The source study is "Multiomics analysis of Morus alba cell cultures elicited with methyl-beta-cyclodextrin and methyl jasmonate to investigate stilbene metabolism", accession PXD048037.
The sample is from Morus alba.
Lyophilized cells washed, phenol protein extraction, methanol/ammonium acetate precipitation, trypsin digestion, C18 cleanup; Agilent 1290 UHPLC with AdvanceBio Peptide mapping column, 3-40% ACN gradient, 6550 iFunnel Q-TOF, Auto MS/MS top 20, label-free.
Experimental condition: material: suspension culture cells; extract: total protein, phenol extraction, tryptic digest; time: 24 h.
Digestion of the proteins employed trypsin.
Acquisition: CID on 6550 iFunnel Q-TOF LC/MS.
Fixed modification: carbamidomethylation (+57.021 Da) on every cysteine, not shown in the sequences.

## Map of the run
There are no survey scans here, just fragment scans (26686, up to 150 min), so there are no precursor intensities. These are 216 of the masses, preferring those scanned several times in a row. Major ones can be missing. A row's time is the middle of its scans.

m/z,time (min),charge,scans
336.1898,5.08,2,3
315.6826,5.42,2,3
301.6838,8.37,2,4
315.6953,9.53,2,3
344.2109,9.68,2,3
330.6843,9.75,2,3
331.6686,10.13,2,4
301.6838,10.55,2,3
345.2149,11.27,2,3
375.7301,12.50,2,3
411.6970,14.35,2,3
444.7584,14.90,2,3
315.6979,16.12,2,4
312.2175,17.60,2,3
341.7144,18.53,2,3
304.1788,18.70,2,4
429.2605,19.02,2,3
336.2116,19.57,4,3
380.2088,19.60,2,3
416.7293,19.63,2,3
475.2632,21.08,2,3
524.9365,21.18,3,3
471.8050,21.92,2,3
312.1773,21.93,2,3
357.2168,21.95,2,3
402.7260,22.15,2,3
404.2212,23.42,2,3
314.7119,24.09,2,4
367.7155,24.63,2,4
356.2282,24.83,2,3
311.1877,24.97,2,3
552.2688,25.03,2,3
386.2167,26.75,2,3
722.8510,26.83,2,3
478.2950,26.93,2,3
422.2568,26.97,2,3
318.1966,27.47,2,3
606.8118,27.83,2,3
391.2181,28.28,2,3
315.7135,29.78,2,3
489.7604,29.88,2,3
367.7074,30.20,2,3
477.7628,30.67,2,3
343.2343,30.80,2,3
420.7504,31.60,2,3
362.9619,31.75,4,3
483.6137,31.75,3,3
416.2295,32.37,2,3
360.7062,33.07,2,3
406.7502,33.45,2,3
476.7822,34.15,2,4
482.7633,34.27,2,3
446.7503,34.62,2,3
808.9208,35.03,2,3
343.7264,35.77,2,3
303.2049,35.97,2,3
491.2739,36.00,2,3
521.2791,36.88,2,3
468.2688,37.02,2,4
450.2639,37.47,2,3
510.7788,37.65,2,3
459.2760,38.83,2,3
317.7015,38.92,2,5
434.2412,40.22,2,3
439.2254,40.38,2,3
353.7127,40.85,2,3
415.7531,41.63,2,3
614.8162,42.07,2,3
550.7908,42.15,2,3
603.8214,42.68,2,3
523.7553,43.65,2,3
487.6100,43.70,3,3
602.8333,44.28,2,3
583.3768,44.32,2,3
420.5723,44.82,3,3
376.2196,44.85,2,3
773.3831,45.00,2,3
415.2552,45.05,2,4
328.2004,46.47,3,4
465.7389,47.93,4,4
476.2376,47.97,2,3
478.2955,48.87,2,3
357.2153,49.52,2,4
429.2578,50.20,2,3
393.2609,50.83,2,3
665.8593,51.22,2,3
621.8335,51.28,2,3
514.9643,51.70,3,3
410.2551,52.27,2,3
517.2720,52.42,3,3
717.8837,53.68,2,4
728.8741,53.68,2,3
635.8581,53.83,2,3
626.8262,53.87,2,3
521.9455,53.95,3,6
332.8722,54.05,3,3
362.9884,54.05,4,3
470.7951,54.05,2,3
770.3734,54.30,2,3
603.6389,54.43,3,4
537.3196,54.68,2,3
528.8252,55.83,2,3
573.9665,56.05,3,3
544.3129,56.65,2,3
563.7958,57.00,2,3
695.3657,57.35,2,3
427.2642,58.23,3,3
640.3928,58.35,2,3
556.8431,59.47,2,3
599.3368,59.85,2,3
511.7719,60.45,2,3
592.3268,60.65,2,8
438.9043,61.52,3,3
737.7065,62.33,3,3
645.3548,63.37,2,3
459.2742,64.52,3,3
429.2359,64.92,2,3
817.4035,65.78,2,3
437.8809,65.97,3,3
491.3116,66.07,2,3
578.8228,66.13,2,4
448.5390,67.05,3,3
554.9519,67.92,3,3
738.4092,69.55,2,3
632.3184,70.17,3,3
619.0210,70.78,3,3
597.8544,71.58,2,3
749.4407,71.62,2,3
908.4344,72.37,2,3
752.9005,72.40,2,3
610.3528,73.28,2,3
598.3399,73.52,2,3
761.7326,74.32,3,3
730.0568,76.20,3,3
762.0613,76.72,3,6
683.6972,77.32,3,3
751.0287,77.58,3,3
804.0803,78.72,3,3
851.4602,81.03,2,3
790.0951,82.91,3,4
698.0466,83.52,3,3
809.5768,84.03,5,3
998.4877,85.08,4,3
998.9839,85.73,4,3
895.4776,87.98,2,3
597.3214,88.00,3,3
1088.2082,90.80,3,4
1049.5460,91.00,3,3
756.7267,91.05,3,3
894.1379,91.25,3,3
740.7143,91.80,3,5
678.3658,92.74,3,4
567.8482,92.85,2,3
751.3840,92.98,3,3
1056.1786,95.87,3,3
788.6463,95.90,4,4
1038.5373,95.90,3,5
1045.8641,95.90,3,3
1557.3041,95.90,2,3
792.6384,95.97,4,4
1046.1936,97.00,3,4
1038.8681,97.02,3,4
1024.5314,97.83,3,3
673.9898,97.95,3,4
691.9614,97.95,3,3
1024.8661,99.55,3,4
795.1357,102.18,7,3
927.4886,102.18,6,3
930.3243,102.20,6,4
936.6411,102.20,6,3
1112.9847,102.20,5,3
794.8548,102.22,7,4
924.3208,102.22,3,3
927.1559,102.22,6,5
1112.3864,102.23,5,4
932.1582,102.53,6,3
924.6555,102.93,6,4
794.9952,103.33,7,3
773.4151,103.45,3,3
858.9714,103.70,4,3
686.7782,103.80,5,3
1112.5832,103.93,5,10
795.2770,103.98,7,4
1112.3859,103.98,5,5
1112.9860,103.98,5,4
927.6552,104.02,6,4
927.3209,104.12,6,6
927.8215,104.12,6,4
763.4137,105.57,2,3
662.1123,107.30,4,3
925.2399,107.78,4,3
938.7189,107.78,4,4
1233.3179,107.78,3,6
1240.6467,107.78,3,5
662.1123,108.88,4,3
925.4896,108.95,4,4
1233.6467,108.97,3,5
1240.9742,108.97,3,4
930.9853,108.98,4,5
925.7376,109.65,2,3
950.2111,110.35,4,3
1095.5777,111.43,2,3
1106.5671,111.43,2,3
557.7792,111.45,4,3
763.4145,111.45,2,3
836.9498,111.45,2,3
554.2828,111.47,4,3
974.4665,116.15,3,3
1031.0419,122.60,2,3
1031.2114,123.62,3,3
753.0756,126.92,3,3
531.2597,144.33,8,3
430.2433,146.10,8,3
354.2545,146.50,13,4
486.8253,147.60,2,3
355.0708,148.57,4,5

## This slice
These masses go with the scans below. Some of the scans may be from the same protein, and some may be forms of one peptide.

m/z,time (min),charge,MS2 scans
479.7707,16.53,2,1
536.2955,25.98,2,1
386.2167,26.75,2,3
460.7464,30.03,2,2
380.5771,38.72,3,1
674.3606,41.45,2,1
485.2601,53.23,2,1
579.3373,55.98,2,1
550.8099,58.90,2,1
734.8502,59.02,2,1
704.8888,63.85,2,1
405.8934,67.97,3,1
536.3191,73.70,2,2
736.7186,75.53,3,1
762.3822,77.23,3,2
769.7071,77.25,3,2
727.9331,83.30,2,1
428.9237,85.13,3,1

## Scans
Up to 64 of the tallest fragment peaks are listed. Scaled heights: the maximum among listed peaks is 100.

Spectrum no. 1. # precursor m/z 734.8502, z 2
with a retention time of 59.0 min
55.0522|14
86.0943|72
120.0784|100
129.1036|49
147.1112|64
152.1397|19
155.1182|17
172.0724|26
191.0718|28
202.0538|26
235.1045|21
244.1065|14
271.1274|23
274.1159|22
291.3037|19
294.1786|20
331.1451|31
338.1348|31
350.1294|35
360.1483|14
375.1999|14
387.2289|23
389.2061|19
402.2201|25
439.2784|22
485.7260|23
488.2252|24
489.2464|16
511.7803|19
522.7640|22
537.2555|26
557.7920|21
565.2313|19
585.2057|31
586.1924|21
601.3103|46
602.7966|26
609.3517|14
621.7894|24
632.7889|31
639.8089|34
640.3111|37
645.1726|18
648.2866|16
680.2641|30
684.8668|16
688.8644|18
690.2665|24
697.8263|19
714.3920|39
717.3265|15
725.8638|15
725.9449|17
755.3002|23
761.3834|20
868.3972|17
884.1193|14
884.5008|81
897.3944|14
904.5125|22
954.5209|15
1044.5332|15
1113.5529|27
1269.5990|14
Fragment ions:
y3 +FDG	338.1348
y5 +CS	585.2057
y7 +GL	755.3002
y8 +I	868.3972
b3 +KIC	402.2201
b5 +AQ	601.3103
b6 +I	714.3920
b8 +GL	884.5008
b9 +C	1044.5332
b9++	522.7640
b11++ +SF	639.8089
y6-H2O	680.2641
b10-H2O	1113.5529
int. GLC	331.1451
imm(L/I)	86.0943
imm(F)	120.0784
b11++ isotope	640.3111
Proposed peptides:
  KICAQIGLCSFDG [0.99]

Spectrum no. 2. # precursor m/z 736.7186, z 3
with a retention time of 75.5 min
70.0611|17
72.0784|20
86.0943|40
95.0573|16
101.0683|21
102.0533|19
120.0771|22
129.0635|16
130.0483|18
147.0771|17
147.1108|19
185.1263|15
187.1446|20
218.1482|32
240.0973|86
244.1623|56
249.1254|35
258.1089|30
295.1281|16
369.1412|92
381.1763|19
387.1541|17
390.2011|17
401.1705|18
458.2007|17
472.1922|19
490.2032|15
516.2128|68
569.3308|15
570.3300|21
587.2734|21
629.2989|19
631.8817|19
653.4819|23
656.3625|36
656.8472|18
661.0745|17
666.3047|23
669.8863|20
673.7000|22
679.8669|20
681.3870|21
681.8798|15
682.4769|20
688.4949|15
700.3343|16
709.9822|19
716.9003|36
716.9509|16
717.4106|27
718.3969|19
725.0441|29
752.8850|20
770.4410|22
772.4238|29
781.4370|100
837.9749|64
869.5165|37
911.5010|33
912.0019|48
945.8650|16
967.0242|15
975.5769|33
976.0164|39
Fragment ions: none
Proposed peptides: unknown

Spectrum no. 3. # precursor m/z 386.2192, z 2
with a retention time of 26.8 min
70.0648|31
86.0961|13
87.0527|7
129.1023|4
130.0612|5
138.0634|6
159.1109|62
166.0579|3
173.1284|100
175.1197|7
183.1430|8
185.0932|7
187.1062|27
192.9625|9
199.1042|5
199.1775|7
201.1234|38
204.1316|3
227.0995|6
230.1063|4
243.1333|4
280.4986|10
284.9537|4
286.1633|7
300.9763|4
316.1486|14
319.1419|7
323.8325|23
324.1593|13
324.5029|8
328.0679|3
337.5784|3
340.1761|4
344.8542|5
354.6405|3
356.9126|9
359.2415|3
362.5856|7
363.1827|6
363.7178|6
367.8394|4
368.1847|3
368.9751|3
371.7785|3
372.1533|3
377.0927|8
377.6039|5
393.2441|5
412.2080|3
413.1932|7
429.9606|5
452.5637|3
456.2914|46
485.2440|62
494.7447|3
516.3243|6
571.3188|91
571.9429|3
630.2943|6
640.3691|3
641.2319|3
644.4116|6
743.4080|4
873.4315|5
Fragment ions:
y1 +R	175.1197
y3 +AI	359.2415
y4 +P	456.2914
y5 +D	571.3188
y5++	286.1633
b2 +IS	201.1234
b3 +D	316.1486
a2	173.1284
imm(P)	70.0648
imm(L/I)	86.0961
Proposed peptides:
  ISDPAIR [0.65]

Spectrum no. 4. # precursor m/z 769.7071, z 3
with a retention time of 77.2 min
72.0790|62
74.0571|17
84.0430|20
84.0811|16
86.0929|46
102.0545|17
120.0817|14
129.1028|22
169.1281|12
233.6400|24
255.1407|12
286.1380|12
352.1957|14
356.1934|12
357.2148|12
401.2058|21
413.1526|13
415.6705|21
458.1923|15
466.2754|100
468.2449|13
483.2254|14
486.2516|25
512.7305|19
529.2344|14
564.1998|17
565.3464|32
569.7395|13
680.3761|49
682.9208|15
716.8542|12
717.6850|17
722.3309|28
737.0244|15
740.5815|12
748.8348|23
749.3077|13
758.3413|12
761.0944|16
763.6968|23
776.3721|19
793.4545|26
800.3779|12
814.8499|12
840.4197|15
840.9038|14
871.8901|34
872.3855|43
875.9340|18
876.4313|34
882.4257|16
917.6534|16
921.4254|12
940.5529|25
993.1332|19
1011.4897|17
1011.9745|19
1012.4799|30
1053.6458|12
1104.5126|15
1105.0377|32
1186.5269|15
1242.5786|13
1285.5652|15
Fragment ions: none
Proposed peptides: none found

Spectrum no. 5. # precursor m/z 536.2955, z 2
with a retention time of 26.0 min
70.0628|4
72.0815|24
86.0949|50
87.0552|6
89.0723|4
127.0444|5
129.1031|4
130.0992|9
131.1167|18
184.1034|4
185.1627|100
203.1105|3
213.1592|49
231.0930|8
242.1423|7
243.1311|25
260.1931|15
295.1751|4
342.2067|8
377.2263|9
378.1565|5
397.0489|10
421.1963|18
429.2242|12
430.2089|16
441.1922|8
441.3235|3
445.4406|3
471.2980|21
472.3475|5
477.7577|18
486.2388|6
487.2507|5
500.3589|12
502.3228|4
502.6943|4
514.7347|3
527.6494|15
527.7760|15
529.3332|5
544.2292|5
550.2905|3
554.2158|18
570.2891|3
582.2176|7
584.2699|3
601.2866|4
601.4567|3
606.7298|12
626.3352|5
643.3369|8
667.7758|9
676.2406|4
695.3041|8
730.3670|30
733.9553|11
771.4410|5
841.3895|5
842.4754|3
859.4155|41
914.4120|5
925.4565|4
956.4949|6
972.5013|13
Fragment ions:
y2 +LK	260.1931
y4 +PN	471.2980
y6 +GD	643.3369
y7 +S	730.3670
y8 +E	859.4155
y8++	430.2089
y9 +L	972.5013
b2 +VL	213.1592
b3 +E	342.2067
b6 +SGD	601.2866
b9 +PNL	925.4565
y1-H2O	129.1031
y8-H2O	841.3895
y9-H2O++	477.7577
a2	185.1627
p-NH3++	527.7760
int. LE	243.1311
imm(P)	70.0628
imm(V)	72.0815
imm(L/I)	86.0949
imm(N)	87.0552
Proposed peptides:
  VLESGDPNLK [0.90]

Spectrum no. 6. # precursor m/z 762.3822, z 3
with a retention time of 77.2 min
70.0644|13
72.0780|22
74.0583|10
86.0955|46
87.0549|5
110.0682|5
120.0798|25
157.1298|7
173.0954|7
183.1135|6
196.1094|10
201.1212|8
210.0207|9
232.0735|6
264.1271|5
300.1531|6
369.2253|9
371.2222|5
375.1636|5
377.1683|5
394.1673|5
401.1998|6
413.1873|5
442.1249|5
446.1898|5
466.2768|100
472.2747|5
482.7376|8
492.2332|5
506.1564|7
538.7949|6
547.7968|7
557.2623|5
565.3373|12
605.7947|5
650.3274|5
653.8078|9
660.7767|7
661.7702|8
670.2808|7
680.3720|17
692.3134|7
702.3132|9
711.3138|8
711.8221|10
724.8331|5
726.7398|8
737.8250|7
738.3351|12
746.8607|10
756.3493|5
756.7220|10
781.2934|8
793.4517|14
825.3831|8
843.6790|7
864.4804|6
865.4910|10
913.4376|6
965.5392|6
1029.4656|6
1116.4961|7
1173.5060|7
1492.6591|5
Fragment ions:
y3 +PPR	369.2253
y4 +P	466.2768
y5 +V	565.3373
y6 +D	680.3720
y7 +L	793.4517
y8 +A	864.4804
y9 +T	965.5392
b6	557.2623
b8 +AQ	756.3493
b10 +CI	1029.4656
b11 +S	1116.4961
b12 +G	1173.5060
b15 +FTA	1492.6591
y10-H2O++	547.7968
b8-H2O	738.3351
int. IS-H2O	183.1135
int. IS	201.1212
int. ALD	300.1531
int. TALD	401.1998
imm(P)	70.0644
imm(V)	72.0780
imm(L/I)	86.0955
imm(F)	120.0798
Proposed peptides:
  VGEGDVAQCISGFTALDVPPPR [0.99]

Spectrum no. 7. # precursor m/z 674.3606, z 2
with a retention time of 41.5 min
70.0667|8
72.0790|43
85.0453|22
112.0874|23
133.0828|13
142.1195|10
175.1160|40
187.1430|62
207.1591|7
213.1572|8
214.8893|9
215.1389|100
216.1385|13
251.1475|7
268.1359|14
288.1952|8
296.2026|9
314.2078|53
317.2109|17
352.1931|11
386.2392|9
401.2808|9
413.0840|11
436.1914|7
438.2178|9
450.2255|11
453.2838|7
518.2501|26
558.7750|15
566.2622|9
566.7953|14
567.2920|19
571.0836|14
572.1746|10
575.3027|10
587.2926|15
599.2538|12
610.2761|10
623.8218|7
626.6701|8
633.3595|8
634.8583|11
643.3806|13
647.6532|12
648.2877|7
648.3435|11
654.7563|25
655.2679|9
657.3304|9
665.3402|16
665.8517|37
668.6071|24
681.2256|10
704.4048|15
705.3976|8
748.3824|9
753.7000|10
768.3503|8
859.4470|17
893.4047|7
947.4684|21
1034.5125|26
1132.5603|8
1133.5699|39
Fragment ions:
y1 +R	175.1160
y3 +II	401.2808
y6 +SSE	704.4048
y8 +NE	947.4684
y9 +S	1034.5125
y10 +V	1133.5699
y10++	567.2920
b2 +TI	215.1389
b3 +V	314.2078
y10-NH3++	558.7750
b3-H2O	296.2026
a2	187.1430
p-NH3++	665.8517
int. IV	213.1572
imm(V)	72.0790
imm(R-NH3)	112.0874
Proposed peptides:
  TIVSNESSEIIR [0.99]

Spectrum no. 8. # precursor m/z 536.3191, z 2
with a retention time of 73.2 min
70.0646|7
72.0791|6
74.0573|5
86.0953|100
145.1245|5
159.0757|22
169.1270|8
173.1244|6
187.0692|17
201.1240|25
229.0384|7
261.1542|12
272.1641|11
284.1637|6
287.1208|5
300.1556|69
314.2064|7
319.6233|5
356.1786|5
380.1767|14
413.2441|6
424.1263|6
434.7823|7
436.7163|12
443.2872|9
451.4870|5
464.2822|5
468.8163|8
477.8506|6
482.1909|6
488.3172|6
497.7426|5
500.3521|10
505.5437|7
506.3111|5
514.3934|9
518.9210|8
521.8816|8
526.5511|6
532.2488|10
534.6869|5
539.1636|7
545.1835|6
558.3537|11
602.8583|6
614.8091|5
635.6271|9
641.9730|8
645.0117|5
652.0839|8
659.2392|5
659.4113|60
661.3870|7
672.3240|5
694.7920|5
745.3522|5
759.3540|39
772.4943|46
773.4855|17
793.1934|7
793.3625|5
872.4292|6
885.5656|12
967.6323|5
Fragment ions:
y2 +NK	261.1542
y5 +ALL	558.3537
y6 +T	659.4113
y7 +I	772.4943
y8 +L	885.5656
y8++	443.2872
b2 +DA	187.0692
b3 +L	300.1556
b4 +I	413.2441
y8-NH3++	434.7823
a2	159.0757
a3	272.1641
imm(L/I)	86.0953
Proposed peptides:
  DALITALLNK [0.85]

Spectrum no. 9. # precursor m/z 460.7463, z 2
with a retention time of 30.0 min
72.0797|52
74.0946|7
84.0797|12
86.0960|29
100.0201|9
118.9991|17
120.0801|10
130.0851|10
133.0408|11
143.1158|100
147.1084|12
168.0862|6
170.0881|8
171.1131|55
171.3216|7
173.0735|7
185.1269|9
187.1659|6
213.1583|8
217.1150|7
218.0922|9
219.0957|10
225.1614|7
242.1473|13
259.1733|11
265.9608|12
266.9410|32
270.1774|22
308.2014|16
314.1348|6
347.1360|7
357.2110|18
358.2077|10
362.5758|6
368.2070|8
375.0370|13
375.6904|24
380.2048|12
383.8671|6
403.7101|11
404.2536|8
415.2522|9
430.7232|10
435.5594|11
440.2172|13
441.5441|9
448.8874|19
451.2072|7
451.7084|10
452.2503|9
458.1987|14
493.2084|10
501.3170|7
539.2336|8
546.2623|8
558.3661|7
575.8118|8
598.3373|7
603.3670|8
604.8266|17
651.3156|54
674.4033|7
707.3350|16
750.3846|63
Fragment ions:
y4	404.2536
y6 +SC	651.3156
y7 +V	750.3846
y7++	375.6904
b2 +GL	171.1131
b3 +V	270.1774
b4 +S	357.2110
y1-NH3	130.0851
y5-H2O	546.2623
a2	143.1158
int. LV	213.1583
int. VSC	347.1360
imm(V)	72.0797
imm(K-NH3)	84.0797
imm(L/I)	86.0960
Proposed peptides:
  GLVSCVTGK [0.90]

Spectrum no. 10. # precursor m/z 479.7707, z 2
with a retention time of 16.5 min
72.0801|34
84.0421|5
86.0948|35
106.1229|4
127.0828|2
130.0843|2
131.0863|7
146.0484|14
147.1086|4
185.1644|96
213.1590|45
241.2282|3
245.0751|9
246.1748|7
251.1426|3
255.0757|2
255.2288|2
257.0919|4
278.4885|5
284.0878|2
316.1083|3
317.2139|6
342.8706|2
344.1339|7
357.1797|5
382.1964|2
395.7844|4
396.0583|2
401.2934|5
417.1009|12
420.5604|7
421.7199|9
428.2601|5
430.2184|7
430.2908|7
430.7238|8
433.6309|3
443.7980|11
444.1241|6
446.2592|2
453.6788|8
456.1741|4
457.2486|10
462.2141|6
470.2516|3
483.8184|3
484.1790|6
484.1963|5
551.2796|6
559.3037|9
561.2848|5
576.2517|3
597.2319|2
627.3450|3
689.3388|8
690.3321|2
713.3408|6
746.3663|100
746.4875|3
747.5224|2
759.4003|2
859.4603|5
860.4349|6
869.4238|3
Fragment ions:
y3 +AVK	317.2139
y4 +E	446.2592
y5 +D	561.2848
y6 +Q	689.3388
y7 +G	746.3663
y8 +I	859.4603
b2 +VI	213.1590
b7	713.3408
y1-NH3	130.0843
y8-NH3++	421.7199
a2	185.1644
int. DE	245.0751
imm(V)	72.0801
imm(L/I)	86.0948
Proposed peptides:
  VIGQDEAVK [0.90]

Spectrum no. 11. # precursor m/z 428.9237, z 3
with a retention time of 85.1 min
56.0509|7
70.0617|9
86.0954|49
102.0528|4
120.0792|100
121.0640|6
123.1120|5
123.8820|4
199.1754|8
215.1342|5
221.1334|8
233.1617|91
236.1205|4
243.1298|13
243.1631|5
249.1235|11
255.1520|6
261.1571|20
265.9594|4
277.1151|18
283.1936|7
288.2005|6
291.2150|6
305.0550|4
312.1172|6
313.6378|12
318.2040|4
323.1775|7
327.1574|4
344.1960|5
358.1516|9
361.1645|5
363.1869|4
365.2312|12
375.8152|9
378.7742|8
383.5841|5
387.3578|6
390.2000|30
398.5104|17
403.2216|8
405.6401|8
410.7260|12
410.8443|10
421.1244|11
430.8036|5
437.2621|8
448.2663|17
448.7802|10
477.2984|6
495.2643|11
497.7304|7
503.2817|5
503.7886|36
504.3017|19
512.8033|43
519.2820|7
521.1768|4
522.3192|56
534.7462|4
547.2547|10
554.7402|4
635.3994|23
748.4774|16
Fragment ions:
y2 +IR	288.2005
y4 +PH	522.3192
y5 +L	635.3994
y5++	318.2040
y6 +I	748.4774
y8++ +EF	512.8033
b2 +FL	261.1571
b3 +E	390.2000
y4-H2O	504.3017
y8-H2O++	503.7886
a2	233.1617
int. EF-CO	249.1235
int. EF	277.1151
int. LEFI	503.2817
imm(L/I)	86.0954
imm(F)	120.0792
Proposed peptides:
  FLEFILPHIR [0.99]

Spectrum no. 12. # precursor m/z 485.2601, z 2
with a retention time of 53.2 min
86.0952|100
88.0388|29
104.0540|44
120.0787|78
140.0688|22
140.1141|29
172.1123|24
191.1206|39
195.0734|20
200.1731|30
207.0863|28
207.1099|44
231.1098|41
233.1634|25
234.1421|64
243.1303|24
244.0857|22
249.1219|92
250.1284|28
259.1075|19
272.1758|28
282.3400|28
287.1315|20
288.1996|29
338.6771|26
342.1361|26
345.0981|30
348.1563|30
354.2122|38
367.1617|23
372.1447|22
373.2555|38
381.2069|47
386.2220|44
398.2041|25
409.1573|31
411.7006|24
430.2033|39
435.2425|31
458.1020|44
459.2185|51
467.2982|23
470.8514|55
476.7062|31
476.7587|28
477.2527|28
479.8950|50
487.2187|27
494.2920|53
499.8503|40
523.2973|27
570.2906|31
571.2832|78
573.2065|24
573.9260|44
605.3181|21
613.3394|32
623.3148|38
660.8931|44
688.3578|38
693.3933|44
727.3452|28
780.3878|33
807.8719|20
Fragment ions:
y2 +SK	234.1421
y3 +F	381.2069
y4 +L	494.2920
y6 +AQ	693.3933
b3 +EFA	348.1563
y5-NH3	605.3181
y6-NH3++	338.6771
b2-H2O	259.1075
b5-H2O	571.2832
a2	249.1219
imm(L/I)	86.0952
imm(F)	120.0787
Proposed peptides:
  EFAQLFSK [0.90]

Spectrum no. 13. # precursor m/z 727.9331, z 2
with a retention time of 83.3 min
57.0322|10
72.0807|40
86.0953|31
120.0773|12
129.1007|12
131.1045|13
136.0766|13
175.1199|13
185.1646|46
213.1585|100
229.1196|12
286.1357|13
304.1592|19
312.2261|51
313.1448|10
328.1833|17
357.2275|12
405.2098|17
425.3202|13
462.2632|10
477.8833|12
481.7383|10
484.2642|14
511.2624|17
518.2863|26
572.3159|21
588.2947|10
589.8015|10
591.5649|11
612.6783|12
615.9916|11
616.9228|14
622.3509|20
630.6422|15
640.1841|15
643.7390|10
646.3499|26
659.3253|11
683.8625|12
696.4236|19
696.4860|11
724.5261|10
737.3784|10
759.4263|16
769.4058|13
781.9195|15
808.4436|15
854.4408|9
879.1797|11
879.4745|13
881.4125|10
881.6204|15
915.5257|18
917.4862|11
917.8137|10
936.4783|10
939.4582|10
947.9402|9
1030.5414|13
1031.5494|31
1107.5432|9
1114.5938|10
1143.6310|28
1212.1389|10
Fragment ions:
y1 +R	175.1199
y2 +E	304.1592
y3 +T	405.2098
y4 +L	518.2863
y5 +Q	646.3499
y6 +I	759.4263
y8 +GV	915.5257
y9 +D	1030.5414
y10 +L	1143.6310
y10++	572.3159
b2 +VL	213.1585
b3 +V	312.2261
b4 +L	425.3202
b7 +DGV	696.4236
a2	185.1646
int. LDG	286.1357
int. VLD	328.1833
imm(V)	72.0807
imm(L/I)	86.0953
Proposed peptides:
  VLVLDGVIQLTER [0.99]

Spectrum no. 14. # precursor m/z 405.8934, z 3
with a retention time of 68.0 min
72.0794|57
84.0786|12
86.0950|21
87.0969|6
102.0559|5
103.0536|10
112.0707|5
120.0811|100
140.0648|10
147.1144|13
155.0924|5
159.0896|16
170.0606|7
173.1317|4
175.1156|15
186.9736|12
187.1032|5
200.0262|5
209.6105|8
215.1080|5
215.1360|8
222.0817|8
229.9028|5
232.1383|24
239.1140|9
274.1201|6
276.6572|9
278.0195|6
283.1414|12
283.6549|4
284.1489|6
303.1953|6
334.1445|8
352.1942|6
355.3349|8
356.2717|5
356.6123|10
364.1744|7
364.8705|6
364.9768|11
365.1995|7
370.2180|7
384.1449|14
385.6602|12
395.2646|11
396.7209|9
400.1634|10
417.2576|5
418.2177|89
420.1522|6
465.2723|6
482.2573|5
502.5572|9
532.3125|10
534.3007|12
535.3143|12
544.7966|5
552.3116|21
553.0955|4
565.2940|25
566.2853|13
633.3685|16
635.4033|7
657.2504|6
Fragment ions:
y1 +R	175.1156
y2 +G	232.1383
y3 +W	418.2177
y3++	209.6105
y4 +F	565.2940
y4++	283.1414
b2 +TH	239.1140
b3 +L	352.1942
b4 +L	465.2723
b5 +S	552.3116
b5++	276.6572
y2-NH3	215.1080
b5-H2O	534.3007
b6-H2O	633.3685
imm(V)	72.0794
imm(L/I)	86.0950
imm(F)	120.0811
imm(W)	159.0896
Proposed peptides:
  THLLSVFWGR [0.99]

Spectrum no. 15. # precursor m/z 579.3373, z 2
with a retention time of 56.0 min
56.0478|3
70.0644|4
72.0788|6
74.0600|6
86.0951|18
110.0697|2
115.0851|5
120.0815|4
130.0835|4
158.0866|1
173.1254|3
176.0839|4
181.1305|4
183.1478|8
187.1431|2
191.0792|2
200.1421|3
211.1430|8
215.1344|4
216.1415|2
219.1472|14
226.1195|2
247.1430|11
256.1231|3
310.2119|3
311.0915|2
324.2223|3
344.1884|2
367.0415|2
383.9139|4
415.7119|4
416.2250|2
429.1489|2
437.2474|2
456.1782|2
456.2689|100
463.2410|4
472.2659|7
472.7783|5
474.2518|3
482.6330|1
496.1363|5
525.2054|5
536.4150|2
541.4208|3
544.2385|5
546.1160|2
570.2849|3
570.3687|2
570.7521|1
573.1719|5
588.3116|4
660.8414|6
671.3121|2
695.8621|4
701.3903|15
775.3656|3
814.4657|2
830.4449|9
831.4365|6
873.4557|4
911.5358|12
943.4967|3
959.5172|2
Fragment ions:
y5	588.3116
y6 +I	701.3903
y7 +I	814.4657
y8 +P	911.5358
y8++	456.2689
b2 +FV	247.1430
b5 +PII	570.3687
a2	219.1472
int. PI-CO	183.1478
int. PI	211.1430
int. VPI	310.2119
imm(P)	70.0644
imm(V)	72.0788
imm(T)	74.0600
imm(L/I)	86.0951
imm(F)	120.0815
Proposed peptides:
  FVPIINPTTR [0.90]

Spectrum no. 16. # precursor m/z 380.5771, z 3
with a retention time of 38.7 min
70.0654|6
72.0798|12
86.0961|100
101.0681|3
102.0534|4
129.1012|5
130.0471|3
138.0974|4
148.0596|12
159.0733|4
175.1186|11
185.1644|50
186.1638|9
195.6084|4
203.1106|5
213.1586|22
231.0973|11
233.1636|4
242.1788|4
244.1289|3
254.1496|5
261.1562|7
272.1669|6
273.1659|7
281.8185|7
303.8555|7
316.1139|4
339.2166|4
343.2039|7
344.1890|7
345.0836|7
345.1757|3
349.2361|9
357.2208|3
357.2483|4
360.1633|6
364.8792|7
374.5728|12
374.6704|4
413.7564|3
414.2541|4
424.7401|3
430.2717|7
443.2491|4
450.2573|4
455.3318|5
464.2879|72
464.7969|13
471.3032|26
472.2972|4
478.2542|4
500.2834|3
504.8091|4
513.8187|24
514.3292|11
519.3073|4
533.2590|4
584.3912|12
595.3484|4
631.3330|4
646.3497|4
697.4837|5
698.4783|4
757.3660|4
Fragment ions:
y1 +R	175.1186
y4 +PAK	471.3032
y5 +L	584.3912
y6 +I	697.4837
y6++	349.2361
y7++ +E	413.7564
y8++ +T	464.2879
y9++ +V	513.8187
b2 +IV	213.1586
b4 +TE	443.2491
y3-NH3	357.2208
y9-H2O++	504.8091
a2	185.1644
p-H2O+++	374.5728
int. TE	231.0973
imm(P)	70.0654
imm(V)	72.0798
imm(L/I)	86.0961
imm(E)	102.0534
Proposed peptides:
  IVTEILPAKR [0.99]

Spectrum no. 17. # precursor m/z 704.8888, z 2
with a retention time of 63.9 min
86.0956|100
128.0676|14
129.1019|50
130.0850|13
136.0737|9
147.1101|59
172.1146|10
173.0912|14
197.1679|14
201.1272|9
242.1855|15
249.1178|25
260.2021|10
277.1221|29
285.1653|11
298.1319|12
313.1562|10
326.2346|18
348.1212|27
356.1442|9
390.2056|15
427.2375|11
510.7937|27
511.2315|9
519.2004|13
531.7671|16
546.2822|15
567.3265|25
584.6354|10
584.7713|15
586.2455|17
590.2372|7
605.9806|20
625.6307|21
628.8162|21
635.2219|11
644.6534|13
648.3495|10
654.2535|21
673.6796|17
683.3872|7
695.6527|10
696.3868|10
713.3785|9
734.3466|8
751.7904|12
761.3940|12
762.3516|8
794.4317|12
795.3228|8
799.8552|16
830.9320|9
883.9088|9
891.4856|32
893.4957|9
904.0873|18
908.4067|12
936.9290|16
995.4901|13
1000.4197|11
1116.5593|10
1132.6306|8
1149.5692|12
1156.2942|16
Fragment ions:
y1 +K	147.1101
y6	794.4317
y7 +P	891.4856
b2 +FE	277.1221
b3 +L	390.2056
b9	1149.5692
y1-H2O	129.1019
y1-NH3	130.0850
y2-H2O	242.1855
y5-NH3	648.3495
p-NH3++	696.3868
int. PEE	356.1442
imm(L/I)	86.0956
imm(Y)	136.0737
Proposed peptides:
  FELKPEEYILK [0.99]

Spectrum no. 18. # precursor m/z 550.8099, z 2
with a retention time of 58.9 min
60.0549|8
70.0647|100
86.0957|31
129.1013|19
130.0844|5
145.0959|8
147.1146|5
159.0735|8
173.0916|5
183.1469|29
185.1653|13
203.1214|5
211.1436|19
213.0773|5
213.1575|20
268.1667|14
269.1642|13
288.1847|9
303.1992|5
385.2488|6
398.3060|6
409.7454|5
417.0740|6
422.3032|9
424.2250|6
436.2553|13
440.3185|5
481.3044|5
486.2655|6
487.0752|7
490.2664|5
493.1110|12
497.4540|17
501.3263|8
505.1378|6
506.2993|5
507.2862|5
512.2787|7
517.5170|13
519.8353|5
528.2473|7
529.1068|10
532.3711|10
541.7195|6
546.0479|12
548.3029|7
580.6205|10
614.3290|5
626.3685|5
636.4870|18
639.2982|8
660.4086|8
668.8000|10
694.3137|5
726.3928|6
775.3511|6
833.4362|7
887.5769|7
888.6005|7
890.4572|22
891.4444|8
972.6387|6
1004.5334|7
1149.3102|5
Fragment ions:
y1 +K	147.1146
y7	833.4362
y8 +G	890.4572
b2 +PI	211.1436
b3 +G	268.1667
b5 +PA	436.2553
y1-H2O	129.1013
y1-NH3	130.0844
a2	183.1469
imm(P)	70.0647
imm(L/I)	86.0957
Proposed peptides:
  PIGPAEELFK [0.35]

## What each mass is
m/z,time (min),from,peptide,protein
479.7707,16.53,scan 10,VIGQDEAVK,Chaperone protein ClpC (W9RJJ7)
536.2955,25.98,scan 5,VLESGDPNLK,NADP-dependent alkenal double bond reductase P2 (W9S476)
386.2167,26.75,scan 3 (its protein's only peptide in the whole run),ISDPAIR (uncertain),"Indole-3-acetic acid-amido synthetase GH3.1 (W9RXS3), if the peptide is right (rests on one peptide)"
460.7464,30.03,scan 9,GLVSCVTGK,NADP-dependent glyceraldehyde-3-phosphate dehydrogenase (W9R5Q7)
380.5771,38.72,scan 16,IVTEILPAKR,peptide-methionine (S)-S-oxide reductase (W9RJD5)
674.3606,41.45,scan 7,TIVSNESSEIIR,GST C-terminal domain-containing protein (W9S3H2)
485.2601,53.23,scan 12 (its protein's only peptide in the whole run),EFAQLFSK,HR-like lesion-inducer (W9SBZ9) (rests on one peptide)
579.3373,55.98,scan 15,FVPIINPTTR,NADP-dependent glyceraldehyde-3-phosphate dehydrogenase (W9R5Q7)
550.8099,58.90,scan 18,PIGPAEELFK (only a guess),"spermidine synthase (W9S1V8), if the peptide is right"
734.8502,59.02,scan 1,KICAQIGLCSFDG,Aspartic proteinase (W9RRG4)
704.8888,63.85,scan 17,FELKPEEYILK,Aspartic proteinase (W9RRG4)
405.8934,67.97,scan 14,THLLSVFWGR,peptide-methionine (S)-S-oxide reductase (W9RJD5)
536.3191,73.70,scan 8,DALITALLNK,Trihelix transcription factor GT-3b (W9RYU5)
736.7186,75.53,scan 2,no label,-
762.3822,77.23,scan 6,VGEGDVAQCISGFTALDVPPPR,Aspartic proteinase (W9RRG4)
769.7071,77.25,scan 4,no label,-
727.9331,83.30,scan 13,VLVLDGVIQLTER,spermidine synthase (W9S1V8)
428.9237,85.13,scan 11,FLEFILPHIR,NADP-dependent alkenal double bond reductase P2 (W9S476)

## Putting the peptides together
- Scans 1, 6 and 17: 3 peptides of Aspartic proteinase (L484_008067, W9RRG4, Morus notabilis). These scans cover residues 348-360 and 451-483 of its 514 residues.
- Scans 5 and 11: 2 peptides of NADP-dependent alkenal double bond reductase P2 (L484_020362, W9S476, Morus notabilis). These scans cover residues 86-95 and 295-304 of its 344 residues.
- Scans 9 and 15: 2 peptides of NADP-dependent glyceraldehyde-3-phosphate dehydrogenase (L484_014472, W9R5Q7, Morus notabilis). These scans cover residues 32-41 and 216-224 of its 496 residues.
- Scans 14 and 16: 2 peptides of peptide-methionine (S)-S-oxide reductase (L484_018939, W9RJD5, Morus notabilis). These scans cover residues 92-101 and 149-158 of its 194 residues.